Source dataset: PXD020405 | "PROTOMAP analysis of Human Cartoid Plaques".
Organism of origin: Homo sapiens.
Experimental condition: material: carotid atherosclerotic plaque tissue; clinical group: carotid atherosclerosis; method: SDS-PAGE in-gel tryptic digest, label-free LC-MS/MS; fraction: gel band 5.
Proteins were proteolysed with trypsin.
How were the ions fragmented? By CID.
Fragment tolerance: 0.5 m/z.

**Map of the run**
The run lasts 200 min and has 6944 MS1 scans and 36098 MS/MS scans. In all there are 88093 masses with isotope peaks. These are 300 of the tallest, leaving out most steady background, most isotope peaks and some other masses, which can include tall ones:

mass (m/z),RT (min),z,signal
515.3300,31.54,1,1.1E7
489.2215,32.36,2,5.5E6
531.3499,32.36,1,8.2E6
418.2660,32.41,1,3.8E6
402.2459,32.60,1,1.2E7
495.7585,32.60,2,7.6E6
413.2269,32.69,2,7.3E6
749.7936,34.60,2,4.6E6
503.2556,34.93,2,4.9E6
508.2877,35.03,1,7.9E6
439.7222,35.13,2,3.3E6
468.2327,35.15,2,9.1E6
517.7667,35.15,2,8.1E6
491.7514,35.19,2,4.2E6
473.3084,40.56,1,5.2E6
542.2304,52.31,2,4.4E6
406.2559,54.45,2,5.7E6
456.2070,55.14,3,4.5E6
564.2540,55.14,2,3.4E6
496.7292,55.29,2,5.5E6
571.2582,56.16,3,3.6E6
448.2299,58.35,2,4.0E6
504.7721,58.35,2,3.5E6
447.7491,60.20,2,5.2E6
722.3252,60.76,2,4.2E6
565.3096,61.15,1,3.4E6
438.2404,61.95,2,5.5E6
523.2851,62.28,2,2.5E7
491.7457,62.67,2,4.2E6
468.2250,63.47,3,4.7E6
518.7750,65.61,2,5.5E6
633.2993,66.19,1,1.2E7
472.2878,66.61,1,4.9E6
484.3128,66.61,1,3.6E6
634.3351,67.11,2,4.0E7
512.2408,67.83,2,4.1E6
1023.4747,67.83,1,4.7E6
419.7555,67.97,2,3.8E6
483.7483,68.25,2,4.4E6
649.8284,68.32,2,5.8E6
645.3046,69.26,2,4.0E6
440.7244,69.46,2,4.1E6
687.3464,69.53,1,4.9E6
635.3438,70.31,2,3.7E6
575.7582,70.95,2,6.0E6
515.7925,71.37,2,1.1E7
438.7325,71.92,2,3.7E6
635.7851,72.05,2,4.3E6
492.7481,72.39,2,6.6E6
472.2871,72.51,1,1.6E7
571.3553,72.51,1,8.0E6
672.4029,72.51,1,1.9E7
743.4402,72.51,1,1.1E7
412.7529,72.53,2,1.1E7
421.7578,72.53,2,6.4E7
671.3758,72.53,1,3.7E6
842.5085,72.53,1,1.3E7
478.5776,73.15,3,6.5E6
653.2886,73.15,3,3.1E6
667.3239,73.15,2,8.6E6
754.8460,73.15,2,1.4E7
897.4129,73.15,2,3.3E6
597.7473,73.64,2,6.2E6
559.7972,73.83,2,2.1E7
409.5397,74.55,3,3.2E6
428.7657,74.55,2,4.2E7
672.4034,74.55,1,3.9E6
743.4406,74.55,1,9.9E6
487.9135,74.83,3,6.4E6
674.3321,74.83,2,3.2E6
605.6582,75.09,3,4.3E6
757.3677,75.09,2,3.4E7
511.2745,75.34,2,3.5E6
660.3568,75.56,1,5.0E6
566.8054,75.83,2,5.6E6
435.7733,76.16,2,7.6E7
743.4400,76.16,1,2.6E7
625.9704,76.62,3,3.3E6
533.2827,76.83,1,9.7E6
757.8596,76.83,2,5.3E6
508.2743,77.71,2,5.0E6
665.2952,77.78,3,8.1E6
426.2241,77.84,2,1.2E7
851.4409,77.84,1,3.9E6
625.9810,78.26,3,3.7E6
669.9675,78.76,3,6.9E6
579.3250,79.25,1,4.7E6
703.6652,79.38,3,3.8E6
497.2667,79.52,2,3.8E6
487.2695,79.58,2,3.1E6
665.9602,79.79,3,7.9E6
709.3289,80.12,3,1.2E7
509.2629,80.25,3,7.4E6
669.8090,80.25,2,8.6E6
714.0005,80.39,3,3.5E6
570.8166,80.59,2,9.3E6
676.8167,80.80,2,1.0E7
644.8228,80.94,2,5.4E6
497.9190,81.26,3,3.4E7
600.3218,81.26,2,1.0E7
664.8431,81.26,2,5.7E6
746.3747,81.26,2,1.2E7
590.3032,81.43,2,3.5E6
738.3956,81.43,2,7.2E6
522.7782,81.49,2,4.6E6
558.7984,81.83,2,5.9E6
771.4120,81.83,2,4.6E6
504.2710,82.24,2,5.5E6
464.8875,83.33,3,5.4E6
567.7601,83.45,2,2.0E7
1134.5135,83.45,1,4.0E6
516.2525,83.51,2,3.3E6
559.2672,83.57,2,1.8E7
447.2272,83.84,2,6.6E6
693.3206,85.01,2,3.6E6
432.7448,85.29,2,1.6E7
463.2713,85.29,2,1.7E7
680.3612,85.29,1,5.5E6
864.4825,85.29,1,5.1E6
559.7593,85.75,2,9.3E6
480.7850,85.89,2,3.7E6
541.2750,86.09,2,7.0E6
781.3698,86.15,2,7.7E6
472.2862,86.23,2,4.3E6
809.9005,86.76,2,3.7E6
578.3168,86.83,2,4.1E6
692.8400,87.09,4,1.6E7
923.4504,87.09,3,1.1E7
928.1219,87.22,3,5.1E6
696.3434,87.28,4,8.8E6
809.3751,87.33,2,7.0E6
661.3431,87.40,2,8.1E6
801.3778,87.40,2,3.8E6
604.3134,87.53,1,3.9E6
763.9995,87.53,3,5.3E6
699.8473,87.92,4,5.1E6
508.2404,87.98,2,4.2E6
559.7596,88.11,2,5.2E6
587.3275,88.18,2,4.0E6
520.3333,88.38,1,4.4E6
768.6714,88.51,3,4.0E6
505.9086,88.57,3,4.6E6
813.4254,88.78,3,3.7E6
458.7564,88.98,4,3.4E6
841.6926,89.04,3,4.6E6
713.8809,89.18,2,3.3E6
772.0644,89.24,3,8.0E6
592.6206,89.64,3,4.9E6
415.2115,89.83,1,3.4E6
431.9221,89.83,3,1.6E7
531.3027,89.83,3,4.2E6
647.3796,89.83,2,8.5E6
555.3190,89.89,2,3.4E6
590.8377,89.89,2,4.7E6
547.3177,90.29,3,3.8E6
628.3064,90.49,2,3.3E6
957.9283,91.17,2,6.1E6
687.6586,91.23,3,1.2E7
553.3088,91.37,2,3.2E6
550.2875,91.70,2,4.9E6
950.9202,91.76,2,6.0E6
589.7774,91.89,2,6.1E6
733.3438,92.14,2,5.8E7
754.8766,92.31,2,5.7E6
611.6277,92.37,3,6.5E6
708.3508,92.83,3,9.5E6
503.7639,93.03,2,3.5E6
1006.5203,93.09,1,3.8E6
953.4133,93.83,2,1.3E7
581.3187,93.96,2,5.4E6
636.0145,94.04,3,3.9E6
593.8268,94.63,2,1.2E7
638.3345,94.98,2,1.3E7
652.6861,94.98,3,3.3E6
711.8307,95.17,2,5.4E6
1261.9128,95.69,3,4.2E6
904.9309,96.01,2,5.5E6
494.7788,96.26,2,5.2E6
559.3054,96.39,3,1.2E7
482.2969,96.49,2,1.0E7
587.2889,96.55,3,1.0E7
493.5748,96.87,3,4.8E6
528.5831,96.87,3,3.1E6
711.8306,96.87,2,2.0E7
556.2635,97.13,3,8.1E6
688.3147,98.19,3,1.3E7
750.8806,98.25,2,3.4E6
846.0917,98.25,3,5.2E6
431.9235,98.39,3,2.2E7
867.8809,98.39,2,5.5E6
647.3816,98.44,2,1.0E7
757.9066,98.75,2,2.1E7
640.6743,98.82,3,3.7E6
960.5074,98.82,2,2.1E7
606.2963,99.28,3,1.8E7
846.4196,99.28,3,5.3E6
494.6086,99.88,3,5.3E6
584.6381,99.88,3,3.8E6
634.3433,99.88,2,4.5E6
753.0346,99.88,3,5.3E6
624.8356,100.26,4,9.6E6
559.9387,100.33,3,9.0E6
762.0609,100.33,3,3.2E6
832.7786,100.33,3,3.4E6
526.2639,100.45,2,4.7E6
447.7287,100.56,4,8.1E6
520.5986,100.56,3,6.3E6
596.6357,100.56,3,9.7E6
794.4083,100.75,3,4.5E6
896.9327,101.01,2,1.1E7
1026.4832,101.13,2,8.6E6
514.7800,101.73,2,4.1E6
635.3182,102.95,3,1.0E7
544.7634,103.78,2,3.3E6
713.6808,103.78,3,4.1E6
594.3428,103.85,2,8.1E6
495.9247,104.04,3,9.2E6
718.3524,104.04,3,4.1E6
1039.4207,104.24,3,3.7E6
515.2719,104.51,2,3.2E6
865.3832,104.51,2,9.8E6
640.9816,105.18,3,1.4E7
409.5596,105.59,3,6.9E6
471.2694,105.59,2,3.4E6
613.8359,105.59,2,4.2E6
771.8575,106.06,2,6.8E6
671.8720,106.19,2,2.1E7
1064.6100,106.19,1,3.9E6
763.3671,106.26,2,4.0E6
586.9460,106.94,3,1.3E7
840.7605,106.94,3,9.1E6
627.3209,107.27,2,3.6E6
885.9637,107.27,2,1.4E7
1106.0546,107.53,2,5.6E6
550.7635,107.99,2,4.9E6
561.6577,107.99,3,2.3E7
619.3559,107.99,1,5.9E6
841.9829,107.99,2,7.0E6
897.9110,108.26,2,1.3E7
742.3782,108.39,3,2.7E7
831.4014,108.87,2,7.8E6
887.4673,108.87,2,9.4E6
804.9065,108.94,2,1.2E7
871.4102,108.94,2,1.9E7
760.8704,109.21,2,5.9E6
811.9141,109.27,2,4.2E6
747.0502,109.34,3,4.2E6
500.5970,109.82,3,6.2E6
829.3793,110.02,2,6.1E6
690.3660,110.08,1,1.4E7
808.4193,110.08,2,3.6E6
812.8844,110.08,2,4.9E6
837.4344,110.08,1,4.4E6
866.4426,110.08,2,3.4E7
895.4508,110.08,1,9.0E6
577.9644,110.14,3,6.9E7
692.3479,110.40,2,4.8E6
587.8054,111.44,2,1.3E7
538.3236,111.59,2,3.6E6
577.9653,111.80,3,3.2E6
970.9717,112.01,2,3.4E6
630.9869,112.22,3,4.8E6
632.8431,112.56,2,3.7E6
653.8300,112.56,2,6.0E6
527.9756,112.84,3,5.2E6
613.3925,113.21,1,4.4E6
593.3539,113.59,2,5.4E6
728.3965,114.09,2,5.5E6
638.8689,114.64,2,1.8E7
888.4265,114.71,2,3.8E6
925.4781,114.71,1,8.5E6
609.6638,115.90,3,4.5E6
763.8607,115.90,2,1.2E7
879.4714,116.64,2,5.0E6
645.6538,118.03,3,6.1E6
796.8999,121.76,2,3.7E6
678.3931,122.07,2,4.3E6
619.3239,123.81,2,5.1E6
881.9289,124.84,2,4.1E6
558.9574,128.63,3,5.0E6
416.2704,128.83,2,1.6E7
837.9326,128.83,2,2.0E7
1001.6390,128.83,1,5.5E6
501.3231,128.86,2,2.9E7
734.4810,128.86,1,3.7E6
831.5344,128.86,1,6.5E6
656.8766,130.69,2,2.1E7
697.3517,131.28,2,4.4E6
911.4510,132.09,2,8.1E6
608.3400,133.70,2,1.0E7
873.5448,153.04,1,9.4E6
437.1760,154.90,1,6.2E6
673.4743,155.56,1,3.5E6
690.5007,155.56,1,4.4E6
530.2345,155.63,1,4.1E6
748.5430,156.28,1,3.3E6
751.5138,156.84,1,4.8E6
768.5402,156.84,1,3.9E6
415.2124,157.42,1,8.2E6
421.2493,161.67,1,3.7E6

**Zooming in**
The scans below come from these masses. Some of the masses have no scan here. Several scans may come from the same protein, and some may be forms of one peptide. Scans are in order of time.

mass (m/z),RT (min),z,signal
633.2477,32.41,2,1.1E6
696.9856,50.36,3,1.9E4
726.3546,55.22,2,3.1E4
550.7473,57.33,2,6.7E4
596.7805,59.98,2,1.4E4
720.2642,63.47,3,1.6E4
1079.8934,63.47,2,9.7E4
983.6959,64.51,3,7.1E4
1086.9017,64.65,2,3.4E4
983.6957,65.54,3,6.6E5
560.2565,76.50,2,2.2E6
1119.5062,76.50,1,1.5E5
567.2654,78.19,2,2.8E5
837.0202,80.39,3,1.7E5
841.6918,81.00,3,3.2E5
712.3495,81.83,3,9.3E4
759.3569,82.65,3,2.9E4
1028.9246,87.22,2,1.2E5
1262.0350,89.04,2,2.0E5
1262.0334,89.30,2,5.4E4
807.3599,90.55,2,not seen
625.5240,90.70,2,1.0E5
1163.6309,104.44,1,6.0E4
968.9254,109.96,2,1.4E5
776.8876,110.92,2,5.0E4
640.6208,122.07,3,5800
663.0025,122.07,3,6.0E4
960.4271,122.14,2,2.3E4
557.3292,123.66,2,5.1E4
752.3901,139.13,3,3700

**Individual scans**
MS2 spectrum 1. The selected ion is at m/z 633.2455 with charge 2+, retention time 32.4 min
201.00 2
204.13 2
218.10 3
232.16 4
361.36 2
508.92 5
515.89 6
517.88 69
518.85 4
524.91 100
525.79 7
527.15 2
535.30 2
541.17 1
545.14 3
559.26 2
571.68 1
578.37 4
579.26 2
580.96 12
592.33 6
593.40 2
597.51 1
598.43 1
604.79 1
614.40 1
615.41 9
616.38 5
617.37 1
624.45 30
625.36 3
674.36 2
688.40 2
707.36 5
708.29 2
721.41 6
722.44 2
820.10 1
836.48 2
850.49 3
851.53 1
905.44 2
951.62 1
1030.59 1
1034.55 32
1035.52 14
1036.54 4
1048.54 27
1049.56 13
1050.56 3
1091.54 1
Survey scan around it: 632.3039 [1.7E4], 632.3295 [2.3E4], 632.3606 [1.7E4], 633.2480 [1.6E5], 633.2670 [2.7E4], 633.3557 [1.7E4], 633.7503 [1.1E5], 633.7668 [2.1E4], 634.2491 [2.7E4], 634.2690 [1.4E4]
Proposed peptide: GC(cam)PTEEGC(pam)GER - good, 90%
Protein: Complement component C7 (C7, P10643)
Annotation:
  524.91 y9^2+
  624.45 p-H2O^2+
  1048.54 y9
  1049.56 y9 13C
  515.89 y9-H2O^2+
  721.41 y6
  592.33 y5
  218.10 b2
  545.14 b5
  850.49 y7
  674.36 b6
  593.40 y5 13C
  722.44 y6 13C
  535.30 y4
  851.53 y7 13C

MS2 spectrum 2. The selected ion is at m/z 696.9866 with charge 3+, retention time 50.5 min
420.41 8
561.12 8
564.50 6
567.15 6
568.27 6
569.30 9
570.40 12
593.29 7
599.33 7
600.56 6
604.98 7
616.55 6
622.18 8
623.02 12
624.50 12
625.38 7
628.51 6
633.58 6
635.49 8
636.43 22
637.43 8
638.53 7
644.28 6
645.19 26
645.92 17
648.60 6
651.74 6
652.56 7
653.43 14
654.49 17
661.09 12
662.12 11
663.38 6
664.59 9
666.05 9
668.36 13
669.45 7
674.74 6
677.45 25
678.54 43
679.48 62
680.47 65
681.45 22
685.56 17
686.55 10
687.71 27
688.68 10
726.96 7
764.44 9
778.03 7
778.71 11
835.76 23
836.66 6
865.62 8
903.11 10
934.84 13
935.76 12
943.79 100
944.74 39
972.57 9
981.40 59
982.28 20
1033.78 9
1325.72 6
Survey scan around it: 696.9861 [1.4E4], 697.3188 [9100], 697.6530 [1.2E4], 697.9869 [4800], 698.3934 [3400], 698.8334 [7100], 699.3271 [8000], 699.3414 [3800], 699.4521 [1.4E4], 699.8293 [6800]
Proposed peptide: KGVC(cam)E(me)ETSGAYEKTDTDGK - tentative, 45% / KGVC(cam)EE(me)TSGAYEKTDTDGK - speculative, 30% / KGVC(cam)EETSGAYE(me)KTDTDGK - speculative, 10% / something unlisted - speculative, 15%
Protein: Protein AMBP (AMBP, P02760)
Annotation, taking the likeliest candidate:
  943.79 b17^2+
  981.40 y18^2+
  835.76 b15^2+
  636.43 y6 or y12^2+
  654.49 b12-H2O^2+ or y18^3+
  570.40 b5-H2O
  903.11 y16^2+
  764.44 y7
  420.41 y4
  778.03 b14^2+
  1325.72 b12
  663.38 b12^2+
  564.50 y10^2+

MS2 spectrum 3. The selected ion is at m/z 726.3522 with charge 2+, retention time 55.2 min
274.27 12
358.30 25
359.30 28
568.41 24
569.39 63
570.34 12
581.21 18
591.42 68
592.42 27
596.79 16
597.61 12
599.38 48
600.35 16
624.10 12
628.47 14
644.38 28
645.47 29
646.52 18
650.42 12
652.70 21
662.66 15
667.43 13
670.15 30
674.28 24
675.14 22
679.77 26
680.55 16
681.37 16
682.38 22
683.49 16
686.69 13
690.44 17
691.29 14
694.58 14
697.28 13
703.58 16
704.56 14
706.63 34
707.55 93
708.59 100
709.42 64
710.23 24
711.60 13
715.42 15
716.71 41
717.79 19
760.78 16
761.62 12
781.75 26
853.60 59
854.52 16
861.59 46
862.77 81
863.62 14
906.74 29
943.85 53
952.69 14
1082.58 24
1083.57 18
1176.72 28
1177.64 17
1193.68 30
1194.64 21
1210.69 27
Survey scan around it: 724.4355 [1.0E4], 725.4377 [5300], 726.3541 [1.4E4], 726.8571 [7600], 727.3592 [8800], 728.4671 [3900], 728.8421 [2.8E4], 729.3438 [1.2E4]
Proposed peptide: LKQNDFN(deam)SVEEK - firm, 98%
Protein: Complement component C7 (C7, P10643)
Annotation:
  591.42 y5
  853.60 y7
  599.38 b5
  861.59 b7
  706.63 y6
  670.15 y11^2+
  1193.68 y10-NH3
  1176.72 b10
  592.42 y5 13C
  1210.69 y10
  1082.58 y9
  1194.64 y10-NH3 13C
  1083.57 y9 13C
  1177.64 b10 13C
  854.52 y7 13C
  600.35 b5 13C

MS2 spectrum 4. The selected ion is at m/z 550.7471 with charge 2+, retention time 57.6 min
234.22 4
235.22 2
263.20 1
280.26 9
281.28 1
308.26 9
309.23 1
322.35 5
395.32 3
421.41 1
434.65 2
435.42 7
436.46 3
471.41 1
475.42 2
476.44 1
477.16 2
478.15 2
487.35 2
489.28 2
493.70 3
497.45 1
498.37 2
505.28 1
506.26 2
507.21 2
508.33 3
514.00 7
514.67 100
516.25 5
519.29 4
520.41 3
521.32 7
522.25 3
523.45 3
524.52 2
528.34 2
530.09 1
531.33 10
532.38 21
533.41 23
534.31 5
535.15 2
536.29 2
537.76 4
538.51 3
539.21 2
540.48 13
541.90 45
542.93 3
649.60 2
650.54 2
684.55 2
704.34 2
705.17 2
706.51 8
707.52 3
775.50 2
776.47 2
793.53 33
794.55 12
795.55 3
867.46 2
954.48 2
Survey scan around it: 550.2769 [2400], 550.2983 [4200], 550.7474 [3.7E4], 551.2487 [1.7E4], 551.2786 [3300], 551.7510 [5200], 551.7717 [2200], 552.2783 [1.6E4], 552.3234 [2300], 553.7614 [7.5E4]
Proposed peptide: C(cam)FSGQC(pam)ISK - fair, 70% / something unlisted - speculative, 30%
Protein: Complement component C7 (C7, P10643), if the peptide is right
Annotation:
  541.90 p-H2O^2+
  793.53 y7
  794.55 y7 13C
  280.26 a2
  308.26 b2
  706.51 y6
  521.32 y4
  234.22 y2
  395.32 b3
  707.52 y6 13C
  867.46 b7
  649.60 y5

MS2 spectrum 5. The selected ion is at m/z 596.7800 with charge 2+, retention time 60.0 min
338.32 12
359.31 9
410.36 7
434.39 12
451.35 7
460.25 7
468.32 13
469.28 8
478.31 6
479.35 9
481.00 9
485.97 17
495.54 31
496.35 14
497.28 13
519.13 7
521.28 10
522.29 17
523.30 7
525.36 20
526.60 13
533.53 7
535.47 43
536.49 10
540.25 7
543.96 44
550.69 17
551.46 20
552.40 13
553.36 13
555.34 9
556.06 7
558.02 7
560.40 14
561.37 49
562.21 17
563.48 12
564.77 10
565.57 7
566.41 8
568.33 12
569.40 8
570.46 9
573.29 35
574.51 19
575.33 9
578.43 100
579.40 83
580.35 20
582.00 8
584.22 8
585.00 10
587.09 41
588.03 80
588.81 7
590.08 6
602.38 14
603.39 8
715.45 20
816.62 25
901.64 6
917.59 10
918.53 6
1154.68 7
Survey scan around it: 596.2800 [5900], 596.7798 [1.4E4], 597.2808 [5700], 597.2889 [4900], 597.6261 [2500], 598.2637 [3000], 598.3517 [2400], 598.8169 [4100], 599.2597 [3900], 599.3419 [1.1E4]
Proposed peptide: DSC(pam)TLPASAEK - fair, 75% / something unlisted - speculative, 25%
Protein: Complement component C7 (C7, P10643), if the peptide is right
Annotation:
  588.03 p-H2O^2+
  573.29 b5-H2O
  816.62 y8
  715.45 y7
  602.38 y6
  434.39 y4
  917.59 b9
  359.31 b3-H2O
  584.22 y6-H2O
  460.25 b4-H2O
  478.31 b4
  918.53 b9 13C

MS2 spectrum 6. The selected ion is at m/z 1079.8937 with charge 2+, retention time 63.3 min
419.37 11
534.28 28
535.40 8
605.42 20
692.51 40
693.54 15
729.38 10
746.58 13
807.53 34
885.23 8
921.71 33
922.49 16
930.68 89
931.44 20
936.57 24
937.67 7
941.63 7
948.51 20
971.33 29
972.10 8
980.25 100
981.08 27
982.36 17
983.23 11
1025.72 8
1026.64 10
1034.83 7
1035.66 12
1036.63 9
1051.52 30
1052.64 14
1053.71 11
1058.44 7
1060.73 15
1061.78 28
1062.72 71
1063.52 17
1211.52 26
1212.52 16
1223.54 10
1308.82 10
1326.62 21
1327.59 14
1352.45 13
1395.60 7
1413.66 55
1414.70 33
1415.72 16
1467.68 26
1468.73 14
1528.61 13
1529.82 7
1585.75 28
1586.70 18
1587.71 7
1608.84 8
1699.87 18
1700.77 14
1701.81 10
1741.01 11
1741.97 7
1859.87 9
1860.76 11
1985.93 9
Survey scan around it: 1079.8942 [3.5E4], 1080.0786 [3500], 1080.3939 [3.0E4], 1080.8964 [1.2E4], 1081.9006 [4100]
Proposed peptide: SLVC(cam)NGDSDC(cam)DEDSADEDR - firm, 99%
Protein: Complement component C7 (C7, P10643)
Annotation:
  980.25 y17^2+
  930.68 y16^2+
  1413.66 y12
  692.51 y6
  807.53 y7
  921.71 y16-H2O^2+
  1414.70 y12 13C
  1051.52 y9
  534.28 y4
  1585.75 y14
  1211.52 y10
  1467.68 b13
  936.57 y8
  1326.62 y11
  948.51 b9
  605.42 y5
  1699.87 y15
  1586.70 y14 13C
  1212.52 y10 13C
  693.54 y6 13C
  1468.73 b13 13C
  1700.77 y15 13C
  1052.64 y9 13C
  1327.59 y11 13C
  1528.61 y13
  746.58 b7
  1352.45 b12
  1860.76 y16 13C
  419.37 y3
  729.38 b7-NH3
  1223.54 b11
  1859.87 y16
  1608.84 b15-NH3
  535.40 y4 13C
  1395.60 y12-H2O
  937.67 y8 13C

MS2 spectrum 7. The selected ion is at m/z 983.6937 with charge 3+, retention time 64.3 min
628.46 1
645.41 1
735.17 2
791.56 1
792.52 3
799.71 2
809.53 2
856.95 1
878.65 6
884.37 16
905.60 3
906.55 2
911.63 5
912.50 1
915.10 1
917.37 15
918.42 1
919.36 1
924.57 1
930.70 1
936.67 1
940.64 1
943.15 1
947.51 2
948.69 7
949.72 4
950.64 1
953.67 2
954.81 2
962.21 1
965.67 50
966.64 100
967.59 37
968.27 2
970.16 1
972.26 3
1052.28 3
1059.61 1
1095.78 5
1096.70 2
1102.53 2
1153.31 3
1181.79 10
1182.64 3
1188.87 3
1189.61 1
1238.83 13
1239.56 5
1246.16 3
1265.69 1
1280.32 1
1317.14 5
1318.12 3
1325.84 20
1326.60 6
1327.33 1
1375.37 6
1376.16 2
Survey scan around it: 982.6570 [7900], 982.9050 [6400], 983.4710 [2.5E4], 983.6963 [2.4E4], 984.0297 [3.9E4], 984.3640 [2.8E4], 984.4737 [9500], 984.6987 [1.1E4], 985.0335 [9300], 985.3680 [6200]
Proposed peptide: SLVC(pam)NGDSDC(cam)DEDSADEDRC(cam)EDSER - good, 90%
Protein: Complement component C7 (C7, P10643)
Annotation:
  1325.84 y22^2+
  884.37 y22^3+
  917.37 y23^3+
  1238.83 y21^2+
  1181.79 y20^2+
  792.52 y13^2+

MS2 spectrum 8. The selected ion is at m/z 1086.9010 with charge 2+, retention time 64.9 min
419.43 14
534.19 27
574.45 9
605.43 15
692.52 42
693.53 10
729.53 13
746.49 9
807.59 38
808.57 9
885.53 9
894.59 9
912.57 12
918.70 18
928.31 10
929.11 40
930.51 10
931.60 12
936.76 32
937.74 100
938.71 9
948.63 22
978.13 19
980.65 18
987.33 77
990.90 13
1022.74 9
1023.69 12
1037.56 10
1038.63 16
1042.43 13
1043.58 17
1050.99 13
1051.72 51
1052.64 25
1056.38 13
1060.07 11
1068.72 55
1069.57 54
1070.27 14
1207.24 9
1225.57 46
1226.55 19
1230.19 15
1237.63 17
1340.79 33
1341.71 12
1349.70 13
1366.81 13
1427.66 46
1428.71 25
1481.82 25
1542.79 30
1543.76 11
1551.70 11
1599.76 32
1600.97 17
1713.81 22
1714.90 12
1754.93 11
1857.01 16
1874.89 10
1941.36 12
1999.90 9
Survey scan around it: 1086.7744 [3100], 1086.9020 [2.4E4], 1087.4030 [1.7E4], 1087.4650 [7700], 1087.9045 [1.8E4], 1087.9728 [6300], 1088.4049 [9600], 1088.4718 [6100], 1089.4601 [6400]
Against scan 6, the neutral mass is about 14.01 Da heavier. Shared peaks include scan 6's b7, b9, y3, y5, y6, y7, y8 and y9. Shifted by that mass: that scan's b11 to 1237.63, b12 to 1366.81, b13 to 1481.82, y10 to 1225.57, y11 to 1340.79.
Proposed peptide: SLVC(cam)NGDSDC(pam)DEDSADEDR - fair, 75% / something unlisted - speculative, 25%
Protein: Complement component C7 (C7, P10643), if the peptide is right
Annotation:
  937.74 y16^2+
  987.33 y17^2+
  1051.72 y9
  1225.57 y10
  1427.66 y12
  692.52 y6
  807.59 y7
  1340.79 y11
  1599.76 y14
  936.76 y8
  1542.79 y13
  1481.82 b13
  1052.64 y9 13C
  1428.71 y12 13C
  948.63 b9
  1713.81 y15
  1226.55 y10 13C
  1043.58 y18^2+
  1237.63 b11
  605.43 y5
  419.43 y3
  1366.81 b12
  729.53 b7-NH3
  1349.70 b12-NH3
  1714.90 y15 13C
  1341.71 y11 13C
  931.60 b9-NH3
  1543.76 y13 13C
  1551.70 b14-NH3
  1754.93 b16
  693.53 y6 13C
  930.51 b9-H2O
  808.57 y7 13C
  746.49 b7
  574.45 b5

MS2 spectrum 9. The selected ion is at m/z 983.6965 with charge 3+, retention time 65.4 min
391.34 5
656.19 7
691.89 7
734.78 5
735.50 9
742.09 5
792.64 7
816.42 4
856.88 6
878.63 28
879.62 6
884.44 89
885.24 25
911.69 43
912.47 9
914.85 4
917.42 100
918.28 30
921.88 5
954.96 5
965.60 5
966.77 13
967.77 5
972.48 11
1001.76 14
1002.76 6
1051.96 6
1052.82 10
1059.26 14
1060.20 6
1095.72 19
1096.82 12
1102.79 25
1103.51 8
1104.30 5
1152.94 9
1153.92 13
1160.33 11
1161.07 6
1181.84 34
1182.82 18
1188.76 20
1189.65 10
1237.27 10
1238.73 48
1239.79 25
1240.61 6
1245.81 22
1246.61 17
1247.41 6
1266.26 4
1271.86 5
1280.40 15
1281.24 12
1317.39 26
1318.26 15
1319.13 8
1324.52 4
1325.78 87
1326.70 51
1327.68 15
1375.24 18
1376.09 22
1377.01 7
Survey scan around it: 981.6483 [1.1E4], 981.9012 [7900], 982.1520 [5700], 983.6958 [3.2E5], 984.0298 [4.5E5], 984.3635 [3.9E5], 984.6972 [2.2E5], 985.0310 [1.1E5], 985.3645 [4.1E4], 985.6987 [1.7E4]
Proposed peptide: no reliable match

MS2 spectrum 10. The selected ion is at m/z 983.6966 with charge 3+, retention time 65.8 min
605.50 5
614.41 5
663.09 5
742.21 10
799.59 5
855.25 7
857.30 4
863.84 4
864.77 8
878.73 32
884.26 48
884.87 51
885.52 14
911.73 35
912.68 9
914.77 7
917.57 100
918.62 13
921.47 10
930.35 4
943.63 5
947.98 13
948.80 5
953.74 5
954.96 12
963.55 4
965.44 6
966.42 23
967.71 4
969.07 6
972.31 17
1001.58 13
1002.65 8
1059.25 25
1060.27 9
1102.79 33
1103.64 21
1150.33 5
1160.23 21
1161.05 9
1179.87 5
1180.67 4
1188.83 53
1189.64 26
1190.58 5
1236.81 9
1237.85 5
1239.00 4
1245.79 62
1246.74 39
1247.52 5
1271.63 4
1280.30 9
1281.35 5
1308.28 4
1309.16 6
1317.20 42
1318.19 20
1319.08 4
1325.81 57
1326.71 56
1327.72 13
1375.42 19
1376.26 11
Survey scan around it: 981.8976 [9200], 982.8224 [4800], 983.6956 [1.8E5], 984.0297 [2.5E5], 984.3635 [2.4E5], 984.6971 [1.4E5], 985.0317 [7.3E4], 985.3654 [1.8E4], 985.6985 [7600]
Proposed peptide: SLVC(cam)NGDSDC(cam)DEDSADEDRC(cam)E(me)DSER - speculative, 20% / SLVC(cam)NGDSDC(cam)DEDSADEDR(me)C(cam)EDSER - speculative, 20% / SLVC(cam)NGDSDC(cam)DEDSADEDRC(cam)EDSE(me)R - speculative, 15% / SLVC(cam)NGDSDC(cam)DEDSADEDRC(cam)ED(me)SER - speculative, 10% / something unlisted - speculative, 35%
Protein: Complement component C7 (C7, P10643), if the peptide is right
Annotation, taking the likeliest candidate:
  1245.79 y21^2+
  1325.81 y22^2+
  1188.83 y20^2+
  884.26 y22^3+
  1102.79 y18^2+
  1059.25 y17^2+
  1160.23 y19^2+
  1375.42 y23^2+
  1001.58 y16^2+
  954.96 y24^3+
  921.47 y15^2+
  742.21 y12^2+
  1280.30 b22^2+
  965.44 y7
  799.59 y13^2+
  930.35 b9-H2O
  863.84 y14^2+

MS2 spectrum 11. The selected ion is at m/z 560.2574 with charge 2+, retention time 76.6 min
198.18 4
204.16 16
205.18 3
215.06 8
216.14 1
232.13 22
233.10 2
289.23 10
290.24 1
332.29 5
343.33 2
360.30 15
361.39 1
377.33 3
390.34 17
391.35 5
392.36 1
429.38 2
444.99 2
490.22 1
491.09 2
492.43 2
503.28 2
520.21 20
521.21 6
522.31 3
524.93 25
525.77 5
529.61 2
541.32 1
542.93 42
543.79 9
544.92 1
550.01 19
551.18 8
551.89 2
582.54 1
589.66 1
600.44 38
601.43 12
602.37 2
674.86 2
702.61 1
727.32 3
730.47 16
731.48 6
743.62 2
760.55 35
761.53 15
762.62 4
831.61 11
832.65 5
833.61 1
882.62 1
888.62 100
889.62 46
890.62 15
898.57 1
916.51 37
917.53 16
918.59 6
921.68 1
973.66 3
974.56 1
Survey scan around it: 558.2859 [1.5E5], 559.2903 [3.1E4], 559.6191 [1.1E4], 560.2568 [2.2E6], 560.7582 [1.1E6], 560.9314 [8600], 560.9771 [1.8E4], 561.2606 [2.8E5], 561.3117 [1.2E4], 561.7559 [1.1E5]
Proposed peptide: AC(cam)GAC(cam)PLWGK - firm, 99%
Protein: Complement component C7 (C7, P10643)
Annotation:
  888.62 y8
  889.62 y8 13C
  600.44 y5
  916.51 b8
  760.55 y6
  524.93 y9^2+
  232.13 b2
  520.21 b5
  390.34 y3
  204.16 y2 or a2
  730.47 b7
  917.53 b8 13C
  360.30 b4
  761.53 y6 13C
  601.43 y5 13C
  831.61 y7
  289.23 b3
  731.48 b7 13C
  521.21 b5 13C
  332.29 a4
  391.35 y3 13C
  832.65 y7 13C
  973.66 b9
  444.99 y8^2+
  974.56 b9 13C
  361.39 b4 13C

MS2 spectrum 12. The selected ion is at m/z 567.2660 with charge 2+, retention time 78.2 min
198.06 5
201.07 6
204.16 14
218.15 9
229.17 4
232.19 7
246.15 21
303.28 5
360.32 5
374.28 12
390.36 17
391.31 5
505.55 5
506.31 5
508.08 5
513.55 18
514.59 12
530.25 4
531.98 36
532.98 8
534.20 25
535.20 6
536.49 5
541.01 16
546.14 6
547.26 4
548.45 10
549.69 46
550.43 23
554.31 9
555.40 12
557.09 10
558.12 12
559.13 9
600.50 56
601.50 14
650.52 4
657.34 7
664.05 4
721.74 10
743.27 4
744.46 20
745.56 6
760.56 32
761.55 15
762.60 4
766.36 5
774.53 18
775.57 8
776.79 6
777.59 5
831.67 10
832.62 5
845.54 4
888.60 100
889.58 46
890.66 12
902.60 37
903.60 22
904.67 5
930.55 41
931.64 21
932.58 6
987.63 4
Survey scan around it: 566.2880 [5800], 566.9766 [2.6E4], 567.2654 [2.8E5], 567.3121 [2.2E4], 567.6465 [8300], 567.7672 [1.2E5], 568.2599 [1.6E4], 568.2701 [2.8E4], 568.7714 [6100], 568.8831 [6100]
Relative to scan 11, this peptide measures about 14.02 Da heavier. Recurring here: that scan's y3, y5, y6, y7 and y8. Shifted by that mass: that scan's b2 to 246.15, b3 to 303.28, b4 to 374.28, b5 to 534.20, b7 to 744.46.
Proposed peptide: AC(pam)GAC(cam)PLWGK - good, 90%
Protein: Complement component C7 (C7, P10643)
Annotation:
  888.60 y8
  600.50 y5
  889.58 y8 13C
  930.55 b8
  531.98 y9^2+
  760.56 y6
  534.20 b5
  931.64 b8 13C
  246.15 b2
  744.46 b7
  390.36 y3
  761.55 y6 13C
  204.16 y2
  601.50 y5 13C
  374.28 b4
  831.67 y7
  218.15 a2
  535.20 b5 13C
  745.56 b7 13C
  832.62 y7 13C
  303.28 b3
  391.31 y3 13C
  506.31 a5
  987.63 b9

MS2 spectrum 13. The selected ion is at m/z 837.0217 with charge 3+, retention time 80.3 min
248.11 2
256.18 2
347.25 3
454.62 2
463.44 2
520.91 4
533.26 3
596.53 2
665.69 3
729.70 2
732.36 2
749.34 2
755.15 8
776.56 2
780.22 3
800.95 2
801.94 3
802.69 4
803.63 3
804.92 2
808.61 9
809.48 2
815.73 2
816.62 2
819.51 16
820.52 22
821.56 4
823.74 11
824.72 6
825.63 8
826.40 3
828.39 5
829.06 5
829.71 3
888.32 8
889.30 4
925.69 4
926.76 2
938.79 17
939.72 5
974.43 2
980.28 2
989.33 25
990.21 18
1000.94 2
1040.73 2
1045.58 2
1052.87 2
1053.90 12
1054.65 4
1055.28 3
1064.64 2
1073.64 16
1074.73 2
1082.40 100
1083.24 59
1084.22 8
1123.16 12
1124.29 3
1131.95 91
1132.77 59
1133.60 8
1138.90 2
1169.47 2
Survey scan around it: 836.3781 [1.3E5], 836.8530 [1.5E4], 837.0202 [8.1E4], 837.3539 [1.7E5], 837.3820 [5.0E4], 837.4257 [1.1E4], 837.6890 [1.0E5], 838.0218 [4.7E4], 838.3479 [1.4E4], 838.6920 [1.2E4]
Proposed peptide: SC(cam)VGETTESTQC(cam)EDEELEHLR - firm, 99%
Protein: Complement component C7 (C7, P10643)
Annotation:
  1082.40 y18^2+
  1131.95 y19^2+
  989.33 y16^2+
  938.79 y15^2+
  1053.90 y17^2+
  823.74 y13^2+
  533.26 b5
  347.25 b3
  463.44 y7^2+
  248.11 b2
  1169.47 y9

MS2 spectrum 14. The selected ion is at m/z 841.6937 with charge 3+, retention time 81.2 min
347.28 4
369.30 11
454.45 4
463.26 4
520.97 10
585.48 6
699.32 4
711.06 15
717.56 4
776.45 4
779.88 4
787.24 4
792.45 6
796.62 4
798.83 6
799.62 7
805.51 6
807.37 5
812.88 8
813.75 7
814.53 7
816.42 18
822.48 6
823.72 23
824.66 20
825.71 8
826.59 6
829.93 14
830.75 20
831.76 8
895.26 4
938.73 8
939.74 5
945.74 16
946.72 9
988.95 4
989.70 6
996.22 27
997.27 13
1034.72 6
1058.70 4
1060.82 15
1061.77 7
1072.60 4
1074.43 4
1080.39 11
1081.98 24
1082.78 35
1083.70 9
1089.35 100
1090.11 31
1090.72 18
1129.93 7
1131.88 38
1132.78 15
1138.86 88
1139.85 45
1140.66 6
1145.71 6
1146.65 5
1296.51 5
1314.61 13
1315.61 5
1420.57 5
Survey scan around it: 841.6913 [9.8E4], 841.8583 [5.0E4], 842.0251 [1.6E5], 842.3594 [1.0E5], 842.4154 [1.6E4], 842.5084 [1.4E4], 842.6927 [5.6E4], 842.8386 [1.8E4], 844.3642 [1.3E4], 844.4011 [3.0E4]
Compared with scan 13, the neutral mass is about 14.02 Da heavier. Recurring here: that scan's b3 and y7^2+. Shifted by that mass, divided by the ion's charge: that scan's y13^2+ to 830.75, y15^2+ to 945.74, y16^2+ to 996.22, y17^2+ to 1060.82, y18^2+ to 1089.35.
Proposed peptide: SC(cam)VGETTESTQC(pam)EDEELEHLR - fair, 70% / something unlisted - speculative, 30%
Protein: Complement component C7 (C7, P10643), if the peptide is right
Annotation:
  1089.35 y18^2+
  1138.86 y19^2+
  996.22 y16^2+
  830.75 y13^2+
  945.74 y15^2+
  1060.82 y17^2+
  1080.39 y18-H2O^2+ or y18-NH3^2+
  520.97 y8^2+
  812.88 y20^3+
  585.48 y9^2+
  347.28 b3
  796.62 y6
  463.26 y7^2+

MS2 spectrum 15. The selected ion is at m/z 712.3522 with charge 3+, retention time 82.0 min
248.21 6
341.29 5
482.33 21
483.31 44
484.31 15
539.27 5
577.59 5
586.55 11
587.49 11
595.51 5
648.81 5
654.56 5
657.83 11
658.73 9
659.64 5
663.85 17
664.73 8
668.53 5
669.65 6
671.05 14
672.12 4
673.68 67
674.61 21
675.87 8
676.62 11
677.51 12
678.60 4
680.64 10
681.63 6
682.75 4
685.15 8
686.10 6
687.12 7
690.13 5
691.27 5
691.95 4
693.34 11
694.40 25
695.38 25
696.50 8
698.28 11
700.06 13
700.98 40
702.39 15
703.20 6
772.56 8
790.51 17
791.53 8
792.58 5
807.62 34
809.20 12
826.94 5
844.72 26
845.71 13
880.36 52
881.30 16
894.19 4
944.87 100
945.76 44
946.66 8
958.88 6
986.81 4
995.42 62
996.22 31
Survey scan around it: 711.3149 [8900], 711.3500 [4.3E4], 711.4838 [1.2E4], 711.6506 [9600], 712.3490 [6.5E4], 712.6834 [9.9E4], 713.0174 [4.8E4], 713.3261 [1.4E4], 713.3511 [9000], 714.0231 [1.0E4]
Proposed peptide: C(cam)RGQSISVTSIRPC(pam)AAETQ - fair, 75% / something unlisted - speculative, 25%
Protein: Complement component C7 (C7, P10643), if the peptide is right
Annotation:
  944.87 b17^2+
  673.68 b12^2+ or y12^2+
  995.42 b18^2+
  880.36 b16^2+
  844.72 b15^2+
  790.51 y7
  663.85 b18^3+
  702.39 b6
  693.34 y6
  791.53 y7 13C
  703.20 b6 13C
  248.21 y2
  595.51 b11^2+

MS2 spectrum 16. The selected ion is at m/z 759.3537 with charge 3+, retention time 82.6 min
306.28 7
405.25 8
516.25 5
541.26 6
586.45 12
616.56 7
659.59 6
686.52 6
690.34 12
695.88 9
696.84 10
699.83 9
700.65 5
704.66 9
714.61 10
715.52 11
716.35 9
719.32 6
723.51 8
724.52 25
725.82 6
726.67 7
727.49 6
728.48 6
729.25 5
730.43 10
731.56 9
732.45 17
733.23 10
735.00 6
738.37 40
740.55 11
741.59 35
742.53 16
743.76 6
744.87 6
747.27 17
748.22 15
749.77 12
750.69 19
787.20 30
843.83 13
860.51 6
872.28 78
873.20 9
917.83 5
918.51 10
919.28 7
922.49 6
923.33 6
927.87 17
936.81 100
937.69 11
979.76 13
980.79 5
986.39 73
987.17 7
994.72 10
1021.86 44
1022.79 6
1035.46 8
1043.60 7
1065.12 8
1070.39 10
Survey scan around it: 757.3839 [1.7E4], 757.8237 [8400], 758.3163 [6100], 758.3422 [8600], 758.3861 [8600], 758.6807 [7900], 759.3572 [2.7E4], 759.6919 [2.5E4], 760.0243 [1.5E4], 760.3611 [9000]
Proposed peptide: M(ox)SAVEGIC(pam)TSESPVIDHQGTK - fair, 75% / something unlisted - speculative, 25%
Protein: Complement C5 (C5, P01031), if the peptide is right
Annotation:
  936.81 y17^2+
  872.28 y16^2+
  986.39 b18^2+ or y18^2+
  1021.86 y19^2+
  787.20 y14^2+
  843.83 y15^2+
  690.34 b13^2+
  994.72 y9
  699.83 y13^2+
  1065.12 y20^2+
  405.25 b4
  306.28 b3
  541.26 y10^2+
  922.49 b17^2+
  516.25 b5-H2O

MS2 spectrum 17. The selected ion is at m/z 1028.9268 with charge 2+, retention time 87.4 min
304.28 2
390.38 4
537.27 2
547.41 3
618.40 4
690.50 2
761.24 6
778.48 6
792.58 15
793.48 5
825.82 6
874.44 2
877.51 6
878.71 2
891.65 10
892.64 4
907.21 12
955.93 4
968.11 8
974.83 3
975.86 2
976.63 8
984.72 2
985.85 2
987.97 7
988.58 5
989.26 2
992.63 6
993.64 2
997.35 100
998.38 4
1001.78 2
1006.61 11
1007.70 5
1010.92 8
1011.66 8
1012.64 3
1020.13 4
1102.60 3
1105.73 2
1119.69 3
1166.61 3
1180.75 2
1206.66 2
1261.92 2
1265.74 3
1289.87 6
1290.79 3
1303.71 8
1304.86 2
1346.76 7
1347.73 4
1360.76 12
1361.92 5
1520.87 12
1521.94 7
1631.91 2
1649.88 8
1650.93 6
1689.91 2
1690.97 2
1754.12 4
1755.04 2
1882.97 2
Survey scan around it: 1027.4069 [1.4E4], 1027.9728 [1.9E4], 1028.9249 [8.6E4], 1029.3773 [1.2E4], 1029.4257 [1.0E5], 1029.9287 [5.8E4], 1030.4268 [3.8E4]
Proposed peptide: M(ox)PYEC(cam)GPSLDVC(pam)AQDER - fair, 65% / MP(ox)YEC(cam)GPSLDVC(pam)AQDER - speculative, 25%
Protein: Complement component C7 (C7, P10643)
Annotation, taking the likeliest candidate:
  792.58 y6
  1520.87 y13
  1360.76 y12
  907.21 y15^2+
  1006.61 y8
  891.65 y7
  1649.88 y14
  1303.71 y11
  1521.94 y13 13C
  1650.93 y14 13C
  1007.70 y8 13C
  793.48 y6 13C
  988.58 y8-H2O
  1361.92 y12 13C
  1020.13 p-H2O^2+
  892.64 y7 13C
  618.40 y5
  390.38 b3-H2O
  1102.60 y9-NH3
  1119.69 y9
  1166.61 b10
  1265.74 b11
  547.41 y4
  537.27 b4
  1304.86 y11 13C
  304.28 y2
  1206.66 y10
  1631.91 y14-H2O
  1882.97 b16

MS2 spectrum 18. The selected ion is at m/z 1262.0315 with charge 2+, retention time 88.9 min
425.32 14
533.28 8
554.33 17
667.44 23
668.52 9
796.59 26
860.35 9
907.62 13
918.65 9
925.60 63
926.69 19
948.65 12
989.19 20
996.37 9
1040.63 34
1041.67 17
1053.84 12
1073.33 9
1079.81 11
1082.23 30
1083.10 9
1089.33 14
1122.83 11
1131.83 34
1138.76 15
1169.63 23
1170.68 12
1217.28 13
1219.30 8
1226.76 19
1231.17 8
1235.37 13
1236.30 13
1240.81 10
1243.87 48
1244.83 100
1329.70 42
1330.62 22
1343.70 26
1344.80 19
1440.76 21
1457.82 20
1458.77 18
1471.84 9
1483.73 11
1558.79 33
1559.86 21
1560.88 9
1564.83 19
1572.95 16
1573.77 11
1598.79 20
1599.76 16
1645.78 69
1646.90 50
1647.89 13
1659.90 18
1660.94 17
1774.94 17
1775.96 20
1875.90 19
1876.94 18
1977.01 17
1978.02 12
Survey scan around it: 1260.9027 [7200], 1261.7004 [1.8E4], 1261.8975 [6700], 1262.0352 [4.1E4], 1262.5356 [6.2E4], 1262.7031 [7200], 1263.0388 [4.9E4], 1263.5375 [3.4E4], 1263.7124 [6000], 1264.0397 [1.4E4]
Relative to scan 13, this peptide measures about 14.01 Da heavier. Shared peaks include that scan's y9 and y16^2+. Moved by the same mass, divided by the ion's charge: that scan's y18^2+ to 1089.33, y19^2+ to 1138.76.
Proposed peptide: SC(cam)VGE(me)TTESTQC(cam)EDEELEHLR - fair, 75% / SC(cam)VGETTE(me)STQC(cam)EDEELEHLR - speculative, 5% / something unlisted - speculative, 20%
Protein: Complement component C7 (C7, P10643), if the peptide is right
Annotation, taking the likeliest candidate:
  1645.78 y13
  925.60 y7
  1646.90 y13 13C
  1329.70 y10
  1040.63 y8
  1558.79 y12
  796.59 y6
  1169.63 y9
  667.44 y5
  1330.62 y10 13C
  1559.86 y12 13C
  1440.76 y11-NH3
  1598.79 b14
  989.19 y16^2+
  1457.82 y11
  1775.96 y14 13C
  926.69 y7 13C
  1875.90 y15
  1876.94 y15 13C
  1458.77 y11 13C
  1041.67 y8 13C
  554.33 y4
  1977.01 y16
  1774.94 y14
  1599.76 b14 13C
  1138.76 y19^2+
  1089.33 y18^2+
  425.32 y3
  907.62 y7-H2O
  1170.68 y9 13C
  1978.02 y16 13C
  1483.73 b13
  668.52 y5 13C

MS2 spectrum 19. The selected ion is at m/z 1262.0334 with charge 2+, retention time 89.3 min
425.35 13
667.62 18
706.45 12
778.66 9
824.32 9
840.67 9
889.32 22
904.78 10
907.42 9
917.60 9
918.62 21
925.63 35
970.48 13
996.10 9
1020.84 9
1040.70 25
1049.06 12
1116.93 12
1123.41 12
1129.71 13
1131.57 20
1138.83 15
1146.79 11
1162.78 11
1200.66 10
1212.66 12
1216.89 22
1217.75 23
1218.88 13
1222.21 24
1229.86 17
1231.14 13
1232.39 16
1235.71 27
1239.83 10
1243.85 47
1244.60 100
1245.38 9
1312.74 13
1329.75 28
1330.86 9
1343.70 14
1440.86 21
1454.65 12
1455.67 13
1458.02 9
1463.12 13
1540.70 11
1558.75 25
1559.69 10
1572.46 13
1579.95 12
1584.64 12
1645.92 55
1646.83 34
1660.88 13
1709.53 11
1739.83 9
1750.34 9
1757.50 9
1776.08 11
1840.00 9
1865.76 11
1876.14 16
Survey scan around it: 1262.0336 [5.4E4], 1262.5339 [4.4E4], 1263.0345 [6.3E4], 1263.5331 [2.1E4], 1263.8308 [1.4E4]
Proposed peptide: SC(pam)VGETTESTQC(cam)EDEELEHLR - good, 85% / something unlisted - speculative, 15%
Protein: Complement component C7 (C7, P10643)
Annotation:
  1645.92 y13
  925.63 y7
  1646.83 y13 13C
  1329.75 y10
  1040.70 y8
  1558.75 y12
  1440.86 y11-NH3
  1131.57 y19^2+
  667.62 y5
  1876.14 y15
  425.35 y3
  1312.74 y10-NH3
  1559.69 y12 13C
  1458.02 y11
  778.66 y6-H2O
  1330.86 y10 13C

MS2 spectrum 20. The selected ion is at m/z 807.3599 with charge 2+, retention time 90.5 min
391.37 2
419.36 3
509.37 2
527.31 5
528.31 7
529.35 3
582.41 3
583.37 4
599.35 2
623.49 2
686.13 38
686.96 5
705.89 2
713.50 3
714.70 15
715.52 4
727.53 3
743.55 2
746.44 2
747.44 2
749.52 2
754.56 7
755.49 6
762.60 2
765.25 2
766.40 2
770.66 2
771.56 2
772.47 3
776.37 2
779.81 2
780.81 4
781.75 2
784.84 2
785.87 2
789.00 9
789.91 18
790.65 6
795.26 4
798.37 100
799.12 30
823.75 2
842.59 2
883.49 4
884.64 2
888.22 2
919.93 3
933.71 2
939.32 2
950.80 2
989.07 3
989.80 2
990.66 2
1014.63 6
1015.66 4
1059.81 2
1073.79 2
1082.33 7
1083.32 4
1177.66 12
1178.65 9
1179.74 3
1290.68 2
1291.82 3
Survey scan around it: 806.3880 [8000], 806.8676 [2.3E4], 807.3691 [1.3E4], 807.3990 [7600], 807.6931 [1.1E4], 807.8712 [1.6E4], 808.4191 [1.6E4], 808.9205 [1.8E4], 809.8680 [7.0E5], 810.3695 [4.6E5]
Proposed peptide: Q(deam)GHIYMEMNFTNK - speculative, 25% / QGHIYMEMN(deam)FTNK - speculative, 10% / QGHIYMEMNFTNK picked at isotope +1 - speculative, 10% / something unlisted - tentative, 55%
Protein: AP-2 complex subunit beta (AP2B1, P63010), if the peptide is right
Annotation, taking the likeliest candidate:
  798.37 p-H2O^2+
  714.70 y11^2+
  1177.66 y9
  1178.65 y9 13C
  754.56 y6
  1014.63 y8
  583.37 b5-NH3
  883.49 y7
  1015.66 y8 13C
  582.41 b5-H2O
  713.50 b6-H2O
  419.36 b4-H2O
  1290.68 y10
  842.59 b7-H2O
  623.49 y5
  884.64 y7 13C
  509.37 y4

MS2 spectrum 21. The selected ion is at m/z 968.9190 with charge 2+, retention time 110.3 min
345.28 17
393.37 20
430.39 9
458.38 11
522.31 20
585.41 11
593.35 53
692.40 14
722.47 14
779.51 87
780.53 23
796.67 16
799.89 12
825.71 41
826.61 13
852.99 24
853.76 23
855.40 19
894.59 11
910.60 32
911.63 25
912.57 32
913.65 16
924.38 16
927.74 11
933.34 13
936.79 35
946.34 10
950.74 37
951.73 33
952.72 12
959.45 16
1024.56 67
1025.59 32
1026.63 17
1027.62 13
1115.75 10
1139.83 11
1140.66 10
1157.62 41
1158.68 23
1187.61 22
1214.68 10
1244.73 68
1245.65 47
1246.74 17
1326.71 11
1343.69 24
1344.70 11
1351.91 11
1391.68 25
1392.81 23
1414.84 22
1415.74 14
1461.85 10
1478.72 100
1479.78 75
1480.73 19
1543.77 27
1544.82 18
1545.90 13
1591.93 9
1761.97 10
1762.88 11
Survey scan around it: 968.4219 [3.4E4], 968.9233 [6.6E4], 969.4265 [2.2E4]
Proposed peptide: AC(cam)LISM(ox)GYNMGEAEFAR picked at isotope +1 - good, 90%
Protein: Isoform 3 of Alpha-actinin-1 (ACTN1, P12814-3) (or a close relative)
Annotation:
  1478.72 y13
  779.51 y7
  1479.78 y13 13C
  1244.73 y11
  1024.56 y9
  593.35 y5
  1245.65 y11 13C
  1157.62 b10
  912.57 b8
  910.60 y8
  1025.59 y9 13C
  1543.77 b14
  1391.68 y12
  1343.69 b12
  852.99 y15^2+
  1392.81 y12 13C
  780.53 y7 13C
  1158.68 b10 13C
  1187.61 y10
  1414.84 b13
  393.37 y3
  522.31 y4
  1544.82 b14 13C
  345.28 b3
  913.65 b8 13C
  796.67 y14^2+
  959.45 p-H2O^2+
  1415.74 b13 13C
  692.40 b6
  722.47 y6
  1326.71 b12-NH3
  585.41 y10-H2O^2+
  894.59 b8-H2O
  1762.88 b16 13C
  458.38 b4
  1344.70 b12 13C
  1761.97 b16
  1214.68 b11
  1591.93 y14
  430.39 a4

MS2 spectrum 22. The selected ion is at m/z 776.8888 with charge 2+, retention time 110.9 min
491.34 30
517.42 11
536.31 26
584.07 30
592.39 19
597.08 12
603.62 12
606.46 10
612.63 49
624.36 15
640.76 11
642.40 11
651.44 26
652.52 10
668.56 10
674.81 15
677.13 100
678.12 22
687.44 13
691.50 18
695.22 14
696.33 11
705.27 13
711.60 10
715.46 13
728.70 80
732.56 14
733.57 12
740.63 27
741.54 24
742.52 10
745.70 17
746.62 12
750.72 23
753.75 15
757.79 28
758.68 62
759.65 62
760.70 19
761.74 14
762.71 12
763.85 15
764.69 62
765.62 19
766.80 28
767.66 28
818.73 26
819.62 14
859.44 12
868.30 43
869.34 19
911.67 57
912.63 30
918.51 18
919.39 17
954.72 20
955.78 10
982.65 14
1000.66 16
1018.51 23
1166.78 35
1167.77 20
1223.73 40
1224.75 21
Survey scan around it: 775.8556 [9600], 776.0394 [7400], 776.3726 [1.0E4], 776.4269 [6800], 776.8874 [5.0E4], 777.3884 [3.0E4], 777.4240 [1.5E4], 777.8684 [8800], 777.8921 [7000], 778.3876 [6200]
Proposed peptide: SLEGPSAFLC(cam)GSSLK - firm, 99%
Protein: Complement component C7 (C7, P10643)
Annotation:
  677.13 y13^2+
  764.69 y7
  911.67 y8
  612.63 y12^2+
  1223.73 y12
  1166.78 y11
  912.63 y8 13C
  584.07 y11^2+
  491.34 y5
  651.44 y6
  1224.75 y12 13C
  1167.77 y11 13C
  765.62 y7 13C
  624.36 b7-H2O
  982.65 y9
  642.40 b7
  652.52 y6 13C

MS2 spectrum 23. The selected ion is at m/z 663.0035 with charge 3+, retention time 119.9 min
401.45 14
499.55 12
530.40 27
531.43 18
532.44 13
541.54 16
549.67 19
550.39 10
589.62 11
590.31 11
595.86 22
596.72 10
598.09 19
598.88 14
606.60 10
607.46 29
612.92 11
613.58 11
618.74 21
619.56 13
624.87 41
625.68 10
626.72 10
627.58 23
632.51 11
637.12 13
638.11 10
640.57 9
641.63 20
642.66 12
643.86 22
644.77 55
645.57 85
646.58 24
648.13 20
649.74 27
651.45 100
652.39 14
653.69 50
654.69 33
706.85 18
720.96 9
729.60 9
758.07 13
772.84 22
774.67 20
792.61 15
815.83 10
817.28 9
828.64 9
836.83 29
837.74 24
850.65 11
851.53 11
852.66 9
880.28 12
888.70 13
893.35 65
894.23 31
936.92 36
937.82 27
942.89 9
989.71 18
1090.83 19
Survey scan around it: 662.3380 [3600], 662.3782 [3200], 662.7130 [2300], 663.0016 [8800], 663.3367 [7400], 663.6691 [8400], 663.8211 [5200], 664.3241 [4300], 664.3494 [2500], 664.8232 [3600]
Proposed peptide: NN(deam)KDSHSLTTNIMEILR - tentative, 60% / N(deam)NKDSHSLTTNIMEILR - speculative, 20% / NNKDSHSLTTN(deam)IMEILR - speculative, 5% / something unlisted - speculative, 15%
Protein: Fibrinogen alpha chain (FGA, P02671)
Annotation, taking the likeliest candidate:
  936.92 y16^2+
  607.46 b11^2+
  530.40 y4
  774.67 y6
  1090.83 y9
  989.71 y8
  401.45 y3
  888.70 y7
  758.07 y13^2+
  850.65 b15^2+
  550.39 b10^2+
  815.83 y14^2+
  729.60 b13^2+

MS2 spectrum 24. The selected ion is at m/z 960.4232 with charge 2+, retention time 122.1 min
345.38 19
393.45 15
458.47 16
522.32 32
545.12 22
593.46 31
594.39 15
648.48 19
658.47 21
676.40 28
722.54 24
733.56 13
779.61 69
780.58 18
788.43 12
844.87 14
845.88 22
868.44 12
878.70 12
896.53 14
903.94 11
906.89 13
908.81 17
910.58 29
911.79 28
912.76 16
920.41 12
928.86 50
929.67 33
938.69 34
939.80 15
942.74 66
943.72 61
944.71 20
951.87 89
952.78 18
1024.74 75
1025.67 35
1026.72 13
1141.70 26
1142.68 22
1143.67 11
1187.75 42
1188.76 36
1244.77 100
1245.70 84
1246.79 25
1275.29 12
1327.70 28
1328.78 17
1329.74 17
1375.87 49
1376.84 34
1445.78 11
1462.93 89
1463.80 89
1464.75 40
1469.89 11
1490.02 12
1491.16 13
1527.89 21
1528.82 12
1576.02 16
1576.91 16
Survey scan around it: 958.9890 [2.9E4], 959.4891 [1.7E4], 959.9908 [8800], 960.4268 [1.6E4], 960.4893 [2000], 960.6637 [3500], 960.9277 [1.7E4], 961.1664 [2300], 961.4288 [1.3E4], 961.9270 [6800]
Proposed peptide: AC(cam)LISMGYNMGEAEFAR - firm, 99%
Protein: Isoform 3 of Alpha-actinin-1 (ACTN1, P12814-3) (or a close relative)
Annotation:
  1244.77 y11
  1463.80 y13 13C
  1462.93 y13
  951.87 p-H2O^2+
  1245.70 y11 13C
  1024.74 y9
  779.61 y7
  1375.87 y12
  1187.75 y10
  1188.76 y10 13C
  1025.67 y9 13C
  1376.84 y12 13C
  522.32 y4
  593.46 y5
  910.58 y8
  676.40 b6
  1327.70 b12
  1141.70 b10
  722.54 y6
  1142.68 b10 13C
  658.47 b6-H2O
  1527.89 b14
  345.38 b3
  648.48 a6
  780.58 y7 13C
  1328.78 b12 13C
  1576.91 y14 13C
  458.47 b4
  1576.02 y14
  594.39 y5 13C
  393.45 y3
  896.53 b8
  733.56 b7
  1528.82 b14 13C
  878.70 b8-H2O
  1445.78 y13-NH3

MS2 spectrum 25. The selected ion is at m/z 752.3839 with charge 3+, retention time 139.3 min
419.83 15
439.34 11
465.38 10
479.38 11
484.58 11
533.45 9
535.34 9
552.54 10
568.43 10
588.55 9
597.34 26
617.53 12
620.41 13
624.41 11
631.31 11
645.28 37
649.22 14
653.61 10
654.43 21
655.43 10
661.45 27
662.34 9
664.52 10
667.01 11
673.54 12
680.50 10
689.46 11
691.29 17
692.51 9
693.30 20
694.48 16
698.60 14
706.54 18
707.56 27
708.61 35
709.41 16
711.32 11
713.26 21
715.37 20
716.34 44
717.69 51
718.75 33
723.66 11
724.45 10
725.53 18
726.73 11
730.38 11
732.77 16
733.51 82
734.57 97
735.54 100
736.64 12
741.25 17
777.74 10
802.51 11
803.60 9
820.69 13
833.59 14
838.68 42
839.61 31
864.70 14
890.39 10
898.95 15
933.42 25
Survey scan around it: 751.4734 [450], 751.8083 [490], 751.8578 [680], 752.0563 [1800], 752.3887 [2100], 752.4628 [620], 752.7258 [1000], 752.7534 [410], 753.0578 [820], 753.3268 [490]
Proposed peptide: TLDEFTIIQN(deam)LQPQYQFR - speculative, 15% / TLDEFTIIQ(deam)NLQPQYQFR - speculative, 10% / something unlisted - fair, 75%
Protein: Complement C1r subcomponent (C1R, P00736), if the peptide is right
Annotation, taking the likeliest candidate:
  838.68 y6
  645.28 b11^2+
  933.42 b8
  802.51 b7-H2O

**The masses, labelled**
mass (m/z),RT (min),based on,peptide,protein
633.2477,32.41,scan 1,GC(cam)PTEEGC(pam)GER,C7
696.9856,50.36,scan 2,KGVC(cam)E(me)ETSGAYEKTDTDGK (site uncertain),AMBP
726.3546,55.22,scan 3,LKQNDFN(deam)SVEEK,C7
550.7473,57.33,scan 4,C(cam)FSGQC(pam)ISK (uncertain),"C7, if the peptide is right"
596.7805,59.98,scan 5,DSC(pam)TLPASAEK (uncertain),"C7, if the peptide is right"
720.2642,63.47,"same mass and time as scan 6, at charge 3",SLVC(cam)NGDSDC(cam)DEDSADEDR,C7
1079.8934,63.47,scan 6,SLVC(cam)NGDSDC(cam)DEDSADEDR,C7
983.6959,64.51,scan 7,SLVC(pam)NGDSDC(cam)DEDSADEDRC(cam)EDSER,C7
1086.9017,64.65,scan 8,SLVC(cam)NGDSDC(pam)DEDSADEDR (uncertain),"C7, if the peptide is right"
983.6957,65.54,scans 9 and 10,SLVC(cam)NGDSDC(cam)DEDSADEDRC(cam)E(me)DSER (only a guess),"C7, if the peptide is right"
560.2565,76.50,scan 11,AC(cam)GAC(cam)PLWGK,C7
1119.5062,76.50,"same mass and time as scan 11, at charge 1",AC(cam)GAC(cam)PLWGK,C7
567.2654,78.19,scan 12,AC(pam)GAC(cam)PLWGK,C7
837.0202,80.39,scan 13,SC(cam)VGETTESTQC(cam)EDEELEHLR,C7
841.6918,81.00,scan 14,SC(cam)VGETTESTQC(pam)EDEELEHLR (uncertain),"C7, if the peptide is right"
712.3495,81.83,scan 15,C(cam)RGQSISVTSIRPC(pam)AAETQ (uncertain),"C7, if the peptide is right"
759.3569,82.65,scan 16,M(ox)SAVEGIC(pam)TSESPVIDHQGTK (uncertain),"C5, if the peptide is right"
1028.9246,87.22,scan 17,M(ox)PYEC(cam)GPSLDVC(pam)AQDER (site uncertain),C7
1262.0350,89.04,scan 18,SC(cam)VGE(me)TTESTQC(cam)EDEELEHLR (uncertain),"C7, if the peptide is right"
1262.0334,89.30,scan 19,SC(pam)VGETTESTQC(cam)EDEELEHLR,C7
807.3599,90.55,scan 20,Q(deam)GHIYMEMNFTNK (only a guess),"AP2B1, if the peptide is right"
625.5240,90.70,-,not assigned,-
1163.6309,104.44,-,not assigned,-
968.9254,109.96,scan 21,AC(cam)LISM(ox)GYNMGEAEFAR picked at isotope +1,ACTN1 (or a close relative)
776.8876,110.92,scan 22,SLEGPSAFLC(cam)GSSLK,C7
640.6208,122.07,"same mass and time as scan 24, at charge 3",AC(cam)LISMGYNMGEAEFAR,ACTN1 (or a close relative)
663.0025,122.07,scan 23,NN(deam)KDSHSLTTNIMEILR (site uncertain),FGA
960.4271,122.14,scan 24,AC(cam)LISMGYNMGEAEFAR,ACTN1 (or a close relative)
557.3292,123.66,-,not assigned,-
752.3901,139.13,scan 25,TLDEFTIIQN(deam)LQPQYQFR (only a guess),"C1R, if the peptide is right"

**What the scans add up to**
- Scans 1, 3, 6, 7, 11, 12, 13, 17, 19 and 22: 8 peptides of Complement component C7 (C7, P10643). These scans cover residues 78-88, 100-124, 324-335, 534-554, 664-678, 717-733 and 772-781 of its 843 residues. Scans 4, 5, 8, 10, 14, 15 and 18 may belong here too.